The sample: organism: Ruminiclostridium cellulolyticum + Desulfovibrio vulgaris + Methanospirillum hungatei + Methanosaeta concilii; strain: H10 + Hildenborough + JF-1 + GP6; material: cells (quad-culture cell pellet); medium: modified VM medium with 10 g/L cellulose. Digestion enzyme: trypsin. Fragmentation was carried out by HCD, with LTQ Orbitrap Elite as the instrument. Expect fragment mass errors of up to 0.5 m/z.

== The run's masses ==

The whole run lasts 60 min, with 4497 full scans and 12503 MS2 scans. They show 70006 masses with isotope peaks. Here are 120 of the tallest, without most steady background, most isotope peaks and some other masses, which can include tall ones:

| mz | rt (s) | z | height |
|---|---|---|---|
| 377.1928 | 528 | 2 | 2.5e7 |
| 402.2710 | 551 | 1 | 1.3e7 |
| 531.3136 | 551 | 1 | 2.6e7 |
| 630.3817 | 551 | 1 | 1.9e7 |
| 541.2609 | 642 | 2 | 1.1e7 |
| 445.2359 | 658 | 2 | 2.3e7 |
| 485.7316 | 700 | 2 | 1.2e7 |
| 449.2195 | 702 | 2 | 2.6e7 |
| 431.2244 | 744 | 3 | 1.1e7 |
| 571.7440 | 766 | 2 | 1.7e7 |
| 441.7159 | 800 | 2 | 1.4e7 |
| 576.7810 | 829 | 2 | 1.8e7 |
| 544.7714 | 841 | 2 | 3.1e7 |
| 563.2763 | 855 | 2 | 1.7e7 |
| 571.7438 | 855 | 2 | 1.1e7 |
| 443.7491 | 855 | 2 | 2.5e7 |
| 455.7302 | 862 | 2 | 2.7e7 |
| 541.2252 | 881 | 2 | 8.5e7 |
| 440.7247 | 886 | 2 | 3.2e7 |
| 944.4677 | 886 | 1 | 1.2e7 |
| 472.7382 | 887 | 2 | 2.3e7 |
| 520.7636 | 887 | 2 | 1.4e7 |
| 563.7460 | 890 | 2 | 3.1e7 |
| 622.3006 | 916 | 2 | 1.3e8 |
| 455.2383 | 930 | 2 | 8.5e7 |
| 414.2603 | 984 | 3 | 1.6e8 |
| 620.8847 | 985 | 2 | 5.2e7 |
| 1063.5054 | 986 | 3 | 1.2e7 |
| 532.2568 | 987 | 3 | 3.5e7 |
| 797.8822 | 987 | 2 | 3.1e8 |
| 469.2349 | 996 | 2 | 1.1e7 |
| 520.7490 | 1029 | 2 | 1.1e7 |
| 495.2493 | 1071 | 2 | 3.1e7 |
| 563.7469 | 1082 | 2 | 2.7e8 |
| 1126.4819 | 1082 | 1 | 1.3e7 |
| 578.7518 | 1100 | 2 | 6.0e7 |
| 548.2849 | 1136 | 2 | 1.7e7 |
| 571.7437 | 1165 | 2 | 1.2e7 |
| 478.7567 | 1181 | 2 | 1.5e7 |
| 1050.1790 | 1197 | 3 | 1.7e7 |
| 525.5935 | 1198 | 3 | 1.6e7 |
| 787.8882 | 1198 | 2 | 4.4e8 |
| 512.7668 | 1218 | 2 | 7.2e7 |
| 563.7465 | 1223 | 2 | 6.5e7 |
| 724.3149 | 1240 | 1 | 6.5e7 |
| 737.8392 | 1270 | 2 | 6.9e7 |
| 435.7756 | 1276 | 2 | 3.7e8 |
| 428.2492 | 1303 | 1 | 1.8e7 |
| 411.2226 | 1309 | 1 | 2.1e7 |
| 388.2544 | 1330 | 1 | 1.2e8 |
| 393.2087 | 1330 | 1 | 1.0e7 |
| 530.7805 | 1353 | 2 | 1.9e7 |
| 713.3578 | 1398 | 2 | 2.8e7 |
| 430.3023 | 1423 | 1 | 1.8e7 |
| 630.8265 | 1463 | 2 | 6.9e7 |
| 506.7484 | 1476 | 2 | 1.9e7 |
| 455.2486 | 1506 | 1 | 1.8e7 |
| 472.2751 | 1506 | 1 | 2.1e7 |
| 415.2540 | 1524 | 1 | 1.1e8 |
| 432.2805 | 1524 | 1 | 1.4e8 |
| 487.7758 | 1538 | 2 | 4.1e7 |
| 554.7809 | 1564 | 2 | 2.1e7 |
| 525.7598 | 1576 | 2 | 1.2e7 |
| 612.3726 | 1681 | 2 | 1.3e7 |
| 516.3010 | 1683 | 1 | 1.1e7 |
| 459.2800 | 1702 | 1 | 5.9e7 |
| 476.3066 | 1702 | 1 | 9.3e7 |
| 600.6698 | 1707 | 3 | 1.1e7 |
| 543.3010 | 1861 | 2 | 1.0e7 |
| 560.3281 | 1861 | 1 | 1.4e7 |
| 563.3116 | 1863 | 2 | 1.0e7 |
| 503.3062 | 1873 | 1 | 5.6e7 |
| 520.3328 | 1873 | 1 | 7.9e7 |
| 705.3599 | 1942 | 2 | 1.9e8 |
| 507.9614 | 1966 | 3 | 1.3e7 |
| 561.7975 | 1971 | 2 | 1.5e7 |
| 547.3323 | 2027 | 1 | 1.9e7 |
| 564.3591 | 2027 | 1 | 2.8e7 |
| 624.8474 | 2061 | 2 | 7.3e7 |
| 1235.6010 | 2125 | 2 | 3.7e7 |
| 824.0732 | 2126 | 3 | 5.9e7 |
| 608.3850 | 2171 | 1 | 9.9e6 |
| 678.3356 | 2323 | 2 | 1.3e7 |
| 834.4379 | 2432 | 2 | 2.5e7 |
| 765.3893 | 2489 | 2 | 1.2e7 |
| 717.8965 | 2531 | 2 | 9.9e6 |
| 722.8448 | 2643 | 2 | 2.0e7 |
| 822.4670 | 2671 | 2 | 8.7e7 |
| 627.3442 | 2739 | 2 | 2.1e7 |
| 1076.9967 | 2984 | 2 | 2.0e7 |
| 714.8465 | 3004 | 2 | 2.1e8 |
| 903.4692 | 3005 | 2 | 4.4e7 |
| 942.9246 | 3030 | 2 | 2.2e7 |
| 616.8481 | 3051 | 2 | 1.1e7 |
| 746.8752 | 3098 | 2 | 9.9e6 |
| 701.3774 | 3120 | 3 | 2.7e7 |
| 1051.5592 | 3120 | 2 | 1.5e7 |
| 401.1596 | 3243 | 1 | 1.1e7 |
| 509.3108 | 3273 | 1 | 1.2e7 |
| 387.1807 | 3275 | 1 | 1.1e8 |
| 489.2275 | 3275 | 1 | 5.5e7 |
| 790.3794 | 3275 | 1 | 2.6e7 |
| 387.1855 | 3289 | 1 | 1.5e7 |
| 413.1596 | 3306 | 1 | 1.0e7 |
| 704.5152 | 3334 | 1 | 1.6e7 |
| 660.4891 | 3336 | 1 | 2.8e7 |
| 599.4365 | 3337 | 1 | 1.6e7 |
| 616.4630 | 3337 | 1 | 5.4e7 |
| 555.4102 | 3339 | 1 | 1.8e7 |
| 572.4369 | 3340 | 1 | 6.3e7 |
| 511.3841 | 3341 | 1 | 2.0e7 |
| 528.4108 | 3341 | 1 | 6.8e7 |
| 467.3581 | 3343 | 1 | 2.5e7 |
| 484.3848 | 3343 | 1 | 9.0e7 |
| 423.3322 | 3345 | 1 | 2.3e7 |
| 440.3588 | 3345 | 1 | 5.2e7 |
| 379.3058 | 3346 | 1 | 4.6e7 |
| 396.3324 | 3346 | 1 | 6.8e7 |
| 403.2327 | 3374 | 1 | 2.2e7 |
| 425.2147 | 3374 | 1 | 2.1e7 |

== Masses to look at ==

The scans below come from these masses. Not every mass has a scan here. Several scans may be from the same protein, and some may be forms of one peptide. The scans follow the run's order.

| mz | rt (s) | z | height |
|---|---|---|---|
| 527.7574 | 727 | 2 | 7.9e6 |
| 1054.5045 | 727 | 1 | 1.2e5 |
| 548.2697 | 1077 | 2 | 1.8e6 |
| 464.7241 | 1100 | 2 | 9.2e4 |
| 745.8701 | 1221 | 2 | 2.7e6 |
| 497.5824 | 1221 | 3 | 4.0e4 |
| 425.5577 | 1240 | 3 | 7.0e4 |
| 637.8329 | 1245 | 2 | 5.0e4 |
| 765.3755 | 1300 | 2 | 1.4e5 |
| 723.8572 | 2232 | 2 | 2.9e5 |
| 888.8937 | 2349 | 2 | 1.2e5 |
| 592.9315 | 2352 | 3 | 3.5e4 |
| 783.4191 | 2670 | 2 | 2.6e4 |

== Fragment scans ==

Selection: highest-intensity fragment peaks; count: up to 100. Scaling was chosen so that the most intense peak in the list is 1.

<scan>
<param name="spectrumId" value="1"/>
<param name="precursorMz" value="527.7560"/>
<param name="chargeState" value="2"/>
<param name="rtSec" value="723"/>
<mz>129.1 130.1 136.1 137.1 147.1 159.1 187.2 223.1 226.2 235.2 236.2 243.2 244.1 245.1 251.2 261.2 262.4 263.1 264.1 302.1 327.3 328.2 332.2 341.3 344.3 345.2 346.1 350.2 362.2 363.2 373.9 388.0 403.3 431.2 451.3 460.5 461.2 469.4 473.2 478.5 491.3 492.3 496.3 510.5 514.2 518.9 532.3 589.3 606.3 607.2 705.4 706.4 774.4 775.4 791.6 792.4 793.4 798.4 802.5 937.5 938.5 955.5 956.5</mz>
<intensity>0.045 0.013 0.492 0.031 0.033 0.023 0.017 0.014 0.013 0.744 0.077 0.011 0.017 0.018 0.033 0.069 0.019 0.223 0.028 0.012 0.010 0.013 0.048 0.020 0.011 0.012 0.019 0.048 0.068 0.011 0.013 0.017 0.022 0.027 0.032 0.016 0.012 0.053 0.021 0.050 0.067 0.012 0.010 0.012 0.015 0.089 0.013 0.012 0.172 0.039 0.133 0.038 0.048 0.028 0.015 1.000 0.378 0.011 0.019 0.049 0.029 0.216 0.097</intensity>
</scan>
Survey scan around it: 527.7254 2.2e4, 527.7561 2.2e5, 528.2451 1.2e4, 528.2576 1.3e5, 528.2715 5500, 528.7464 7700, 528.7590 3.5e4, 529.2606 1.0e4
Peaks accounted for: 147.1 = y(1); 261.2 = y(2); 362.2 = y(3); 491.3 = y(4); 606.3 = y(5); 705.4 = y(6); 792.4 = y(7); 955.5 = y(8); 478.5 = y(8)(2+); 263.1 = b(2); 350.2 = b(3); 129.1 = y(1)-18; 473.2 = y(4)-18; 774.4 = y(7)-18; 937.5 = y(8)-18; 332.2 = b(3)-18; 431.2 = b(4)-18; 235.2 = a(2); 518.9 = prec-18(2+); 136.1 = immonium Y; 363.2 = y(3)+i; 492.3 = y(4)+i; 607.2 = y(5)+i; 706.4 = y(6)+i; 793.4 = y(7)+i; 956.5 = y(8)+i
Sequence: VYSVDETNK - almost certain, 99%
Protein: Uncharacterized protein (Ccel_3043, B8I903)

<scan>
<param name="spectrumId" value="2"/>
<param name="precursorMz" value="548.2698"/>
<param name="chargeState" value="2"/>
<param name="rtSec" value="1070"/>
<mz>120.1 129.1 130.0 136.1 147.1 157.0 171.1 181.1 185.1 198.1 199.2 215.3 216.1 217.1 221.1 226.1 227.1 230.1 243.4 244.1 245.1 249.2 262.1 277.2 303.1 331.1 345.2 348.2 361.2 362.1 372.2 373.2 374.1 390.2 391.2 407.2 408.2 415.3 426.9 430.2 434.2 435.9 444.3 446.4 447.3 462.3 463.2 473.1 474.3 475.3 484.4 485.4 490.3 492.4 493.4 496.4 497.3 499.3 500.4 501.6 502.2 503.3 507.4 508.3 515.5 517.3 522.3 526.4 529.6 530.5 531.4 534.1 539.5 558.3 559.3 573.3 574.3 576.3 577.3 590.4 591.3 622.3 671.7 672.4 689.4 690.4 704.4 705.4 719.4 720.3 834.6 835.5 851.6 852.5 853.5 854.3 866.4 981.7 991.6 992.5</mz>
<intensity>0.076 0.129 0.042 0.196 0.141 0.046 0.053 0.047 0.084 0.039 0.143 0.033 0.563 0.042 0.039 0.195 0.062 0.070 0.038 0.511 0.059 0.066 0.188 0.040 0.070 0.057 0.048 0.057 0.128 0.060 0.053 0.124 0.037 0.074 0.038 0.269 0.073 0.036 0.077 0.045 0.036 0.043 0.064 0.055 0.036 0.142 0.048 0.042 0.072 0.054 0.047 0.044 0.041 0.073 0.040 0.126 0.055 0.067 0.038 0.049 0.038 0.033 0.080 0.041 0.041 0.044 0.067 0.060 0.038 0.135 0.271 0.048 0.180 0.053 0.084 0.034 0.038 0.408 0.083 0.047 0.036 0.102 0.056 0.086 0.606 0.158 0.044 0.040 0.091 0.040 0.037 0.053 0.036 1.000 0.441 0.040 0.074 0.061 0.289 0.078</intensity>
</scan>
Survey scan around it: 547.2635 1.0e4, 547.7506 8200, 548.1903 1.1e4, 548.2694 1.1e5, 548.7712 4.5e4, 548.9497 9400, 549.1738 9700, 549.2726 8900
Peaks accounted for: 147.1 = y(1); 262.1 = y(2); 361.2 = y(3); 462.3 = y(4); 576.3 = y(5); 689.4 = y(6); 852.5 = y(7); 244.1 = b(2); 407.2 = b(3); 129.1 = y(1)-18; 444.3 = y(4)-18; 558.3 = y(5)-18; 559.3 = y(5)-17; 672.4 = y(6)-17; 835.5 = y(7)-17; 226.1 = b(2)-18; 390.2 = b(3)-17; 502.2 = b(4)-18; 216.1 = a(2); 539.5 = prec-18(2+); 136.1 = immonium Y; 408.2 = b(3)+i; 463.2 = y(4)+i; 577.3 = y(5)+i; 690.4 = y(6)+i; 853.5 = y(7)+i
Sequence: NEYLNTVDK - almost certain, 99%
Protein: Copper amine oxidase domain protein (Ccel_1937, B8I3E2)

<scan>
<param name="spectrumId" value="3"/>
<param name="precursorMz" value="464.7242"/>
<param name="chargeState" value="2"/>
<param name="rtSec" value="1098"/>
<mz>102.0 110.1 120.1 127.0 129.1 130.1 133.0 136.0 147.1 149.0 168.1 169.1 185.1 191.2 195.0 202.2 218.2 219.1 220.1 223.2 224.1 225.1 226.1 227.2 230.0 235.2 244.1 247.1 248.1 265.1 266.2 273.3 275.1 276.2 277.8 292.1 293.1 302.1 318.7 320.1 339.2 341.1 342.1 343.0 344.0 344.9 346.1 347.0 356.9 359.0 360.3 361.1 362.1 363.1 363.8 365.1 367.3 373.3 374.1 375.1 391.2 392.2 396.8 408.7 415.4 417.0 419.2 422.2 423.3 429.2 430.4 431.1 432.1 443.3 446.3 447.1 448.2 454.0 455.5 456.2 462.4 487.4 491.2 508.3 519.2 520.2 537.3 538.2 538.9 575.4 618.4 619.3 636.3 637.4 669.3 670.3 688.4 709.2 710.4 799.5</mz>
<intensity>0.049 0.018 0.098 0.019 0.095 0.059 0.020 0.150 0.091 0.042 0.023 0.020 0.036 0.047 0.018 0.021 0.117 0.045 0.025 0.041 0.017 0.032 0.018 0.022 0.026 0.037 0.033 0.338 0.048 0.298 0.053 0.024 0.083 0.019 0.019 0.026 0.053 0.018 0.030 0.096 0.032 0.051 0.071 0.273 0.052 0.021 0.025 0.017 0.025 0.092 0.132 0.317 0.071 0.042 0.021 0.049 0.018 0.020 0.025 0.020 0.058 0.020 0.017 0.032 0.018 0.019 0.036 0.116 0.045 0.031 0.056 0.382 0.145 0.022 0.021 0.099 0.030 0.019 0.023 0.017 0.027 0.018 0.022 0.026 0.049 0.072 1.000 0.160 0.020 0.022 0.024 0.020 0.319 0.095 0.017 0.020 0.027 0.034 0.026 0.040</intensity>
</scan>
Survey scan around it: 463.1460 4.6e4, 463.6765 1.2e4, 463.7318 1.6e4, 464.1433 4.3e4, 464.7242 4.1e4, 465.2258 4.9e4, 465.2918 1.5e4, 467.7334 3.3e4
Peaks accounted for: 147.1 = y(1); 218.2 = y(2); 422.2 = y(4); 537.3 = y(5); 636.3 = y(6); 799.5 = y(7); 293.1 = b(2); 129.1 = y(1)-18; 519.2 = y(5)-18; 618.4 = y(6)-18; 275.1 = b(2)-18; 374.1 = b(3)-18; 102.0 = a(1); 265.1 = a(2); 120.1 = immonium F; 136.0 = immonium Y; 423.3 = y(4)+i; 538.2 = y(5)+i; 637.4 = y(6)+i
Sequence: EYVDGFAK - almost certain, 99%
Protein: Methionine--tRNA ligase (metG, B8HZV7)

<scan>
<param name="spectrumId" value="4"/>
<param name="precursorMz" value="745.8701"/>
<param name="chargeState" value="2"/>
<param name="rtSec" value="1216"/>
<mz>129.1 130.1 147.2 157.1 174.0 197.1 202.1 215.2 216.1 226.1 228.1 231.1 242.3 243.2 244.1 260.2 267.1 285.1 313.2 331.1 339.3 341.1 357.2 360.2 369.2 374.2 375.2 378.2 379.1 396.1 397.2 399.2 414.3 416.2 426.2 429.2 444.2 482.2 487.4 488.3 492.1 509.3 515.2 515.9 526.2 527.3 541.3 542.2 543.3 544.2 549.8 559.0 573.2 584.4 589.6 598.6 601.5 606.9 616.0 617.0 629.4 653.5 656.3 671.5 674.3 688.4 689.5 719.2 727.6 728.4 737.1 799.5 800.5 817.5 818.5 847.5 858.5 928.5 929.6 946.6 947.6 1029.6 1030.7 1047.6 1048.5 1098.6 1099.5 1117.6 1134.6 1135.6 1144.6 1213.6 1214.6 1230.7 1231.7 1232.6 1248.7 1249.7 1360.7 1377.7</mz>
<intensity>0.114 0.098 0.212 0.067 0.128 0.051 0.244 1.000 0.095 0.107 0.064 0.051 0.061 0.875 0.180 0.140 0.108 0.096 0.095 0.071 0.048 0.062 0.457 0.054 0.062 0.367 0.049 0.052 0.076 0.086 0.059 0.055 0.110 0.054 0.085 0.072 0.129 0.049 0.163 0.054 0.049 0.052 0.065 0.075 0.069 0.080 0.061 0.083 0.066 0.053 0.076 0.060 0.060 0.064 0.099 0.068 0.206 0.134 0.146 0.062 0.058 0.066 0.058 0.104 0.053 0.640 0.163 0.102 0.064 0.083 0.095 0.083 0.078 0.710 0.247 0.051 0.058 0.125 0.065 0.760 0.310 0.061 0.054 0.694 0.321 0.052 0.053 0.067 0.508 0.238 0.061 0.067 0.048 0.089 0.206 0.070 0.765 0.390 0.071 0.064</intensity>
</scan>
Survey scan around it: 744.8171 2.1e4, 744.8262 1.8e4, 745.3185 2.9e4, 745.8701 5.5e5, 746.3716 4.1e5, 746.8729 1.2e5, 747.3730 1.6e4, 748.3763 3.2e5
Peaks accounted for: 147.2 = y(1); 260.2 = y(2); 374.2 = y(3); 487.4 = y(4); 601.5 = y(5); 688.4 = y(6); 817.5 = y(7); 946.6 = y(8); 1047.6 = y(9); 1134.6 = y(10); 1248.7 = y(11); 1377.7 = y(12); 243.2 = b(2); 357.2 = b(3); 444.2 = b(4); 674.3 = b(6); 129.1 = y(1)-18; 242.3 = y(2)-18; 584.4 = y(5)-17; 671.5 = y(6)-17; 799.5 = y(7)-18; 928.5 = y(8)-18; 1029.6 = y(9)-18; 1230.7 = y(11)-18; 616.0 = y(11)-18(2+); 1360.7 = y(12)-17; 339.3 = b(3)-18; 426.2 = b(4)-18; 527.3 = b(5)-18; 656.3 = b(6)-18; 1099.5 = b(10)-18; 1213.6 = b(11)-18; 215.2 = a(2); 416.2 = a(4); 1231.7 = b(11) or y(11)-17; 737.1 = prec-18(2+); 375.2 = y(3)+i; 488.3 = y(4)+i; 818.5 = y(7)+i; 947.6 = y(8)+i; 1048.5 = y(9)+i; 1135.6 = y(10)+i; 1249.7 = y(11)+i
Sequence: LENSTEESNLNLK - almost certain, 99%
Protein: Copper amine oxidase domain protein (Ccel_1937, B8I3E2)

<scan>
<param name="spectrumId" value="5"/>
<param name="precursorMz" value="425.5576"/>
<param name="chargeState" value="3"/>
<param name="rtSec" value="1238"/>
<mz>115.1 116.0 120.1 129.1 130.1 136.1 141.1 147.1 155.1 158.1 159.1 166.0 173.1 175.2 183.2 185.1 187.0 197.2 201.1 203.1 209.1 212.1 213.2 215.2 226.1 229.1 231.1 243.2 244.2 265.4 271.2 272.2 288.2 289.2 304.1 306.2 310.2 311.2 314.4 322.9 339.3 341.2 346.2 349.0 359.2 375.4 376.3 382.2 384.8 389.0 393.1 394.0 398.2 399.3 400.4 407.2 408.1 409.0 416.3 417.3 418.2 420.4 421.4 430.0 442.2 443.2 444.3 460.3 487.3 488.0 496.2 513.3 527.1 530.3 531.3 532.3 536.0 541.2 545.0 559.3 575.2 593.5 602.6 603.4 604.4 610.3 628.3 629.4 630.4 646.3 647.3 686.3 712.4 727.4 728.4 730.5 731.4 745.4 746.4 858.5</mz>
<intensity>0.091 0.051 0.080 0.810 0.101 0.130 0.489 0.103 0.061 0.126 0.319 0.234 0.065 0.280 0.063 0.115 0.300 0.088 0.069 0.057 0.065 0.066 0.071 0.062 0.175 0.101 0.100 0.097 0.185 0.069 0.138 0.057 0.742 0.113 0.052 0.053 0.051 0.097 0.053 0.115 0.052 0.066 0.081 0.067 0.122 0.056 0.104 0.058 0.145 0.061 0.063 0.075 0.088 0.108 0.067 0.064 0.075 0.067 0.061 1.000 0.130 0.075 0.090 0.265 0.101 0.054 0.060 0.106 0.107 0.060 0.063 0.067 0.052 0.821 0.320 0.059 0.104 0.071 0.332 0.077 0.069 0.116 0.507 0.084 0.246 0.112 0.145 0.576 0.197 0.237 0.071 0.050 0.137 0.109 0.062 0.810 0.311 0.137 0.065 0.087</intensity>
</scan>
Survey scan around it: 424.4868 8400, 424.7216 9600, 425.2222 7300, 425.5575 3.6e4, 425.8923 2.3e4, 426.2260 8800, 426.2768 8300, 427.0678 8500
Peaks accounted for: 175.2 = y(1); 288.2 = y(2); 417.3 = y(3); 530.3 = y(4); 629.4 = y(5); 730.5 = y(6); 487.3 = y(8)(2+); 545.0 = y(9)(2+); 602.6 = y(10)(2+); 187.0 = b(2); 646.3 = b(6); 745.4 = b(7); 271.2 = y(2)-17; 399.3 = y(3)-18; 513.3 = y(4)-17; 628.3 = b(6)-18; 727.4 = b(7)-18; 159.1 = a(2); 430.0 = y(7)(2+) or b(8)(2+); 858.5 = y(7) or b(8); 418.2 = y(3)+i; 531.3 = y(4)+i; 630.4 = y(5)+i; 647.3 = b(6)+i; 728.4 = b(7)-18+i; 731.4 = y(6)+i; 746.4 = b(7)+i
Sequence: ADDDKTVIELR - almost certain, 99%
Protein: Copper amine oxidase domain protein (Ccel_1937, B8I3E2)

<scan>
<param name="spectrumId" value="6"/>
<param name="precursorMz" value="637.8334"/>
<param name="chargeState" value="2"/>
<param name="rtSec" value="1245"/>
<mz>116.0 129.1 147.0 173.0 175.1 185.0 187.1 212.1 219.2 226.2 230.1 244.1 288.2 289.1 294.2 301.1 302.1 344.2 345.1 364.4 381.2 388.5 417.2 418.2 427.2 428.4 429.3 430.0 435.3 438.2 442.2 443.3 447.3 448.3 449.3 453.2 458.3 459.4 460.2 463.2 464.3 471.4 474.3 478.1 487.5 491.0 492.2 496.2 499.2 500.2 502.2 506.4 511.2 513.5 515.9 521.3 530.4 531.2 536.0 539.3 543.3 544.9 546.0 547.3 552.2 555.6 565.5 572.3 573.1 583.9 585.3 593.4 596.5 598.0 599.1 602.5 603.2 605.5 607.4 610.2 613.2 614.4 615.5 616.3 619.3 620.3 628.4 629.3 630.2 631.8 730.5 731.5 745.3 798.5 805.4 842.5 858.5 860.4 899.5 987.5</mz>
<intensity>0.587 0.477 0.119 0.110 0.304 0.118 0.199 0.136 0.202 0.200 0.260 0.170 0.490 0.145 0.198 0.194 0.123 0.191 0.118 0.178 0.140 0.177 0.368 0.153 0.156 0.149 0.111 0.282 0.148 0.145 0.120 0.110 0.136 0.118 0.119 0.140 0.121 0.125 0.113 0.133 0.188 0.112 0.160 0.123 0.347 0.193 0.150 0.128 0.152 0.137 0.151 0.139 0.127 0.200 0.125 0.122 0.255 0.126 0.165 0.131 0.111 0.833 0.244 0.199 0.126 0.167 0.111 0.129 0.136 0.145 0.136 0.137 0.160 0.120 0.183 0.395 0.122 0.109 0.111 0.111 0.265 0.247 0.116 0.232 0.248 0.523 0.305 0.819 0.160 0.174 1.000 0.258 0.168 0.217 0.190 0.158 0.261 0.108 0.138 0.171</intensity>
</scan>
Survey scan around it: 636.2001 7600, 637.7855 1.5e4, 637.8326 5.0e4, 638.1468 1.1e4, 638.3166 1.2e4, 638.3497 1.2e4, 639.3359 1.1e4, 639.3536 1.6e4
Same neutral mass as scan 5, at another charge and at about the same time. Recurring here: that scan's b(7), y(1), y(2), y(4), y(6), y(8)(2+), y(9)(2+) and y(10)(2+).
Peaks accounted for: 175.1 = y(1); 288.2 = y(2); 530.4 = y(4); 730.5 = y(6); 487.5 = y(8)(2+); 544.9 = y(9)(2+); 602.5 = y(10)(2+); 187.1 = b(2); 745.3 = b(7); 987.5 = b(9); 417.2 = y(3) or b(4); 858.5 = y(7) or b(8); 731.5 = y(6)+i
Sequence: ADDDKTVIELR - almost certain, 99%
Protein: Copper amine oxidase domain protein (Ccel_1937, B8I3E2)

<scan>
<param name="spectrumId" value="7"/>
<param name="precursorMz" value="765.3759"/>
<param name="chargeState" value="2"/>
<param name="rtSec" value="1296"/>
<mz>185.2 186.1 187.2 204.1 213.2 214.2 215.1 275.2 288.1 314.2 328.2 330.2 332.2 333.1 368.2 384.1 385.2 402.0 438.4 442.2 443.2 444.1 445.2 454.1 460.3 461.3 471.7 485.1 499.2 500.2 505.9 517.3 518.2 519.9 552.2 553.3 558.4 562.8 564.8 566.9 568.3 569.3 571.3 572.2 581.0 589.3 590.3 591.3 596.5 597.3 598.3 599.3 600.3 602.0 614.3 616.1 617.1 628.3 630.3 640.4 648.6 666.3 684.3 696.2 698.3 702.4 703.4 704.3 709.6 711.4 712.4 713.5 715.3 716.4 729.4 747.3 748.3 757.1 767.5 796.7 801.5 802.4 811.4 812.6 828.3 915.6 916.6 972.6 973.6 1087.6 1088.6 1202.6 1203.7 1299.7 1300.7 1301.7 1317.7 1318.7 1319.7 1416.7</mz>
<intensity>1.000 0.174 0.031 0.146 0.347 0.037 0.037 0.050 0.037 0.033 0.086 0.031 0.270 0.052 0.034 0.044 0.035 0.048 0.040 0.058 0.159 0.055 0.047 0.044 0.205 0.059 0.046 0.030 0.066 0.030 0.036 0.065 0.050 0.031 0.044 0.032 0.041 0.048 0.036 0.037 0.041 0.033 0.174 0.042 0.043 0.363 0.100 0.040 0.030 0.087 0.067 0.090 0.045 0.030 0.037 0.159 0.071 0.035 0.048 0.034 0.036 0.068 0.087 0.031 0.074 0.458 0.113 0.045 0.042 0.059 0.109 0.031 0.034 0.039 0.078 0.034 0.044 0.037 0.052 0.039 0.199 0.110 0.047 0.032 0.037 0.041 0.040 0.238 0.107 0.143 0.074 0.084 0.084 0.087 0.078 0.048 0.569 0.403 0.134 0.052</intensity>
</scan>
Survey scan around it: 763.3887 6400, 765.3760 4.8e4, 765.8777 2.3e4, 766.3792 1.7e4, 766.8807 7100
Peaks accounted for: 204.1 = y(2); 275.2 = y(3); 332.2 = y(4); 460.3 = y(5); 589.3 = y(6); 702.4 = y(7); 801.5 = y(8); 915.6 = y(9); 972.6 = y(10); 1087.6 = y(11); 1202.6 = y(12); 1317.7 = y(13); 1416.7 = y(14); 213.2 = b(2); 328.2 = b(3); 443.2 = b(4); 558.4 = b(5); 729.4 = b(7); 828.3 = b(8); 314.2 = y(4)-18; 571.3 = y(6)-18; 684.3 = y(7)-18; 1299.7 = y(13)-18; 597.3 = b(6)-18; 711.4 = b(7)-18; 712.4 = b(7)-17; 811.4 = b(8)-17; 185.2 = a(2); 444.1 = b(4)+i; 461.3 = y(5)+i; 572.2 = y(6)-18+i; 590.3 = y(6)+i; 703.4 = y(7)+i; 713.5 = b(7)-17+i; 802.4 = y(8)+i; 973.6 = y(10)+i; 1088.6 = y(11)+i; 1318.7 = y(13)+i
Sequence: IVDDDGNVIEQGAGK - almost certain, 99%
Protein: Uncharacterized protein (Ccel_3043, B8I903)

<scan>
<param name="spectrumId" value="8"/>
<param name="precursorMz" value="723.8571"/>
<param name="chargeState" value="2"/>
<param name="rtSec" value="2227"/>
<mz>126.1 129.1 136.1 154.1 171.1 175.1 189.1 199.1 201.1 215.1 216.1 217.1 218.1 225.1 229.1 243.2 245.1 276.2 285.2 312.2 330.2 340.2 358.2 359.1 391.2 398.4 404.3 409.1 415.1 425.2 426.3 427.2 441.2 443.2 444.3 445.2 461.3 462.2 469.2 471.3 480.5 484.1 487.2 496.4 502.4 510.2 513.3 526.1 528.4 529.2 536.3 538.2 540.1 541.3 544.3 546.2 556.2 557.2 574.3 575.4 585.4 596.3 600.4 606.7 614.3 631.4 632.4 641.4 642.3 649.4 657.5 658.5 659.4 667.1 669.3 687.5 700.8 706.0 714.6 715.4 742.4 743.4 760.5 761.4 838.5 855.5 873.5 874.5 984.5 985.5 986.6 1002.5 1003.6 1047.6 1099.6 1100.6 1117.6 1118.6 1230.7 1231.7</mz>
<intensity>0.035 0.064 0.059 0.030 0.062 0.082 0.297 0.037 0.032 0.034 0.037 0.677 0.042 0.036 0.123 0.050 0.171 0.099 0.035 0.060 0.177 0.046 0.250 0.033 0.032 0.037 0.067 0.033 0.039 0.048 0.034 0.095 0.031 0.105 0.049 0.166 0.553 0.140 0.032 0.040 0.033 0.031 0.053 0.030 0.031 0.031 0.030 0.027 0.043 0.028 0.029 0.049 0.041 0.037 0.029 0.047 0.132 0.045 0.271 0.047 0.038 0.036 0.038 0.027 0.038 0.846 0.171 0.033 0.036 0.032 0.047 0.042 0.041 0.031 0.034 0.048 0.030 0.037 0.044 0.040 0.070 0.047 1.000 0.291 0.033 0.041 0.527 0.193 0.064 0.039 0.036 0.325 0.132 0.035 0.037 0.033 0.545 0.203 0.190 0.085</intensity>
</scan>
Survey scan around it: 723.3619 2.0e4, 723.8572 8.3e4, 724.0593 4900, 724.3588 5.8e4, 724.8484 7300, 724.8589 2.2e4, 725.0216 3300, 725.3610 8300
Peaks accounted for: 175.1 = y(1); 276.2 = y(2); 404.3 = y(3); 461.3 = y(4); 631.4 = y(6); 760.5 = y(7); 873.5 = y(8); 1002.5 = y(9); 1117.6 = y(10); 1230.7 = y(11); 217.1 = b(2); 330.2 = b(3); 445.2 = b(4); 687.5 = b(6); 443.2 = y(4)-18; 614.3 = y(6)-17; 742.4 = y(7)-18; 984.5 = y(9)-18; 1099.6 = y(10)-18; 199.1 = b(2)-18; 312.2 = b(3)-18; 427.2 = b(4)-18; 556.2 = b(5)-18; 669.3 = b(6)-18; 189.1 = a(2); 546.2 = a(5); 574.3 = y(5) or b(5); 462.2 = y(4)+i; 557.2 = b(5)-18+i; 632.4 = y(6)+i; 761.4 = y(7)+i; 874.5 = y(8)+i; 1003.6 = y(9)+i; 1118.6 = y(10)+i; 1231.7 = y(11)+i
Sequence: SELDEIEGIGQTR - almost certain, 99%
Protein: UvrABC system protein C (uvrC, B8I8F2)

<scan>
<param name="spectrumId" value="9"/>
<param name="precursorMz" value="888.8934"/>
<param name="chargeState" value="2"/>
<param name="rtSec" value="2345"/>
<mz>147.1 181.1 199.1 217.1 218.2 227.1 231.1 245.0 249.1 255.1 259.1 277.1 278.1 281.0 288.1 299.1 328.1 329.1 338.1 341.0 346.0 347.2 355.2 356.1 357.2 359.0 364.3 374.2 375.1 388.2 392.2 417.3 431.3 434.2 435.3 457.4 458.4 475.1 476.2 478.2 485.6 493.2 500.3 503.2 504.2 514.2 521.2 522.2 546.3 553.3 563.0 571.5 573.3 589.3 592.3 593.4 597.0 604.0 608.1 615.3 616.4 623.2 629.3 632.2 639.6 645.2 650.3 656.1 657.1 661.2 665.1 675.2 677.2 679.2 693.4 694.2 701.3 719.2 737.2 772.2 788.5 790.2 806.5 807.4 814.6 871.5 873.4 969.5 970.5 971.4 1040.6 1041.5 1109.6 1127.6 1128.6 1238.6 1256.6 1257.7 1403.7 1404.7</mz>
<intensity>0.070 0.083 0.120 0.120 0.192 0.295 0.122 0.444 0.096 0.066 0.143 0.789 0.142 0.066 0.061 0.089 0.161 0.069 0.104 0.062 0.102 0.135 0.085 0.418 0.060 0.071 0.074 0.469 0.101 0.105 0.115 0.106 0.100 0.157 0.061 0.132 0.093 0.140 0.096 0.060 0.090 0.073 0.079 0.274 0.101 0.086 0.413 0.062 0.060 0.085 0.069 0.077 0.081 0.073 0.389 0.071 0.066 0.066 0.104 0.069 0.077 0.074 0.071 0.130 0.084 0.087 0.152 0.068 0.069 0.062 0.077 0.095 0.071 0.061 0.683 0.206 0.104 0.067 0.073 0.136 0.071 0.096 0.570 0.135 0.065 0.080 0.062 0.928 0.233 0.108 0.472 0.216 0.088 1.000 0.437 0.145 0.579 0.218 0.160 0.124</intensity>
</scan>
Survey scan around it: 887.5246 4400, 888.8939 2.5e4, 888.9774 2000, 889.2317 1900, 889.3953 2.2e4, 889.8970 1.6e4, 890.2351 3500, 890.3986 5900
Peaks accounted for: 147.1 = y(1); 218.2 = y(2); 347.2 = y(3); 434.2 = y(4); 592.3 = y(6); 693.4 = y(7); 806.5 = y(8); 969.5 = y(9); 1040.6 = y(10); 1127.6 = y(11); 1256.6 = y(12); 1403.7 = y(13); 245.0 = b(2); 374.2 = b(3); 650.3 = b(5); 737.2 = b(6); 417.3 = y(4)-17; 788.5 = y(8)-18; 227.1 = b(2)-18; 356.1 = b(3)-18; 503.2 = b(4)-18; 632.2 = b(5)-18; 719.2 = b(6)-18; 790.2 = b(7)-18; 217.1 = a(2); 493.2 = a(4); 521.2 = b(4) or y(5); 1238.6 = y(12)-18 or b(11)-18; 357.2 = b(3)-18+i; 375.1 = b(3)+i; 435.3 = y(4)+i; 504.2 = b(4)-18+i; 593.4 = y(6)+i; 694.2 = y(7)+i; 807.4 = y(8)+i; 970.5 = y(9)+i; 1041.5 = y(10)+i; 1128.6 = y(11)+i; 1257.7 = y(12)+i; 1404.7 = y(13)+i
Sequence: EDEFESAYLTASSEAK - almost certain, 99%
Protein: Biotin carboxylase (Ccel_0934, B8I940)

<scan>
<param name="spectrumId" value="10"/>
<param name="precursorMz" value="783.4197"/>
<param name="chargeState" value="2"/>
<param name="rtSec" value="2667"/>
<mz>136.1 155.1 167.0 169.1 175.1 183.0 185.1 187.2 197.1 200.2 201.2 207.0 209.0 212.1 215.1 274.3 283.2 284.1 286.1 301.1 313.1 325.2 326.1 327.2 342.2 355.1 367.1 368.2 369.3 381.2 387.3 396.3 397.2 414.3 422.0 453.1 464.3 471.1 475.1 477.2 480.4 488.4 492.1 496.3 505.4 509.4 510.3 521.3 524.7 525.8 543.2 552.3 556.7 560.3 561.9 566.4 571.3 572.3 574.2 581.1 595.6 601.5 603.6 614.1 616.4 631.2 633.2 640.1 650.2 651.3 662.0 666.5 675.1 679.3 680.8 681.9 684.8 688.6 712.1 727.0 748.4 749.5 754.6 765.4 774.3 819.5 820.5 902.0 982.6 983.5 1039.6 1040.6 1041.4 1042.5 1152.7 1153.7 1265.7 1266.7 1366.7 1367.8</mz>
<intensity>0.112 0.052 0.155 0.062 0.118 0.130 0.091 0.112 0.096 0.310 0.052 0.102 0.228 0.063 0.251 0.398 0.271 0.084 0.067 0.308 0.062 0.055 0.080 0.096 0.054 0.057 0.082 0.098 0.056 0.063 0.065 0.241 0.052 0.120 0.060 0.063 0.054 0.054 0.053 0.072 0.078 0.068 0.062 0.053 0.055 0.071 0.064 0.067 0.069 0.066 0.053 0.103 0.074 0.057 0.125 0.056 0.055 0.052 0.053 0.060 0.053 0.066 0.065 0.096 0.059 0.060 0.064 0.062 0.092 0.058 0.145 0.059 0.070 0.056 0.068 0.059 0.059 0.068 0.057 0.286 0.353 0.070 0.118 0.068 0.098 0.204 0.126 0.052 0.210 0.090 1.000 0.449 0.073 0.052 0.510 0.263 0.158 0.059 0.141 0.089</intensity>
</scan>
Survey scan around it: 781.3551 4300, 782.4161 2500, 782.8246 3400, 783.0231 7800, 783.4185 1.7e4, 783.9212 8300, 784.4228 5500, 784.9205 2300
Peaks accounted for: 175.1 = y(1); 274.3 = y(2); 552.3 = y(4); 748.4 = y(6); 819.5 = y(7); 982.6 = y(8); 1039.6 = y(9); 1152.7 = y(10); 1265.7 = y(11); 1366.7 = y(12); 200.2 = b(2); 301.1 = b(3); 414.3 = b(4); 183.0 = b(2)-17; 283.2 = b(3)-18; 396.3 = b(4)-18; 509.4 = b(5)-18; 566.4 = b(6)-18; 774.3 = prec-18(2+); 136.1 = immonium Y; 749.5 = y(6)+i; 820.5 = y(7)+i; 983.5 = y(8)+i; 1040.6 = y(9)+i; 1153.7 = y(10)+i; 1266.7 = y(11)+i; 1367.8 = y(12)+i
Sequence: AQTLLGYAPVYDVR - almost certain, 99%
Protein: NAD-dependent epimerase/dehydratase family protein (DVU_0319, Q72F95, Nitratidesulfovibrio vulgaris)

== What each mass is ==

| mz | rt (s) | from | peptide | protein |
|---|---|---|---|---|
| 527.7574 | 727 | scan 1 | VYSVDETNK | Uncharacterized protein (B8I903) |
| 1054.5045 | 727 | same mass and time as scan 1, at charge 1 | VYSVDETNK | Uncharacterized protein (B8I903) |
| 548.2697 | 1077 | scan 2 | NEYLNTVDK | Copper amine oxidase domain protein (B8I3E2) |
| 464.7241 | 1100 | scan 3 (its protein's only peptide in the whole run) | EYVDGFAK | metG (rests on one peptide) |
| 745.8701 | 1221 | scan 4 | LENSTEESNLNLK | Copper amine oxidase domain protein (B8I3E2) |
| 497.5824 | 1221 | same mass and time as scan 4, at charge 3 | LENSTEESNLNLK | Copper amine oxidase domain protein (B8I3E2) |
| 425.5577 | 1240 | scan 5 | ADDDKTVIELR | Copper amine oxidase domain protein (B8I3E2) |
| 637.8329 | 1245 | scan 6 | ADDDKTVIELR | Copper amine oxidase domain protein (B8I3E2) |
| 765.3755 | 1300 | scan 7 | IVDDDGNVIEQGAGK | Uncharacterized protein (B8I903) |
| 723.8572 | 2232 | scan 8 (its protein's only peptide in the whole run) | SELDEIEGIGQTR | uvrC (rests on one peptide) |
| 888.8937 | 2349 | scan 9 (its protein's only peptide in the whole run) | EDEFESAYLTASSEAK | Biotin carboxylase (B8I940) (rests on one peptide) |
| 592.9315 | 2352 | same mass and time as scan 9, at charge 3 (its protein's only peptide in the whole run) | EDEFESAYLTASSEAK | Biotin carboxylase (B8I940) (rests on one peptide) |
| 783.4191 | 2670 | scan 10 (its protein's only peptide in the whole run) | AQTLLGYAPVYDVR | NAD-dependent epimerase/dehydratase family protein (Q72F95) (rests on one peptide) |

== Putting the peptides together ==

- Scans 1 and 7: 2 peptides of Uncharacterized protein (Ccel_3043, B8I903). These scans cover residues 9-17 and 27-41 of its 91 residues.
- Scans 2, 4, 5 and 6: 3 peptides of Copper amine oxidase domain protein (Ccel_1937, B8I3E2). These scans cover residues 26-36, 231-243 and 462-470 of its 647 residues.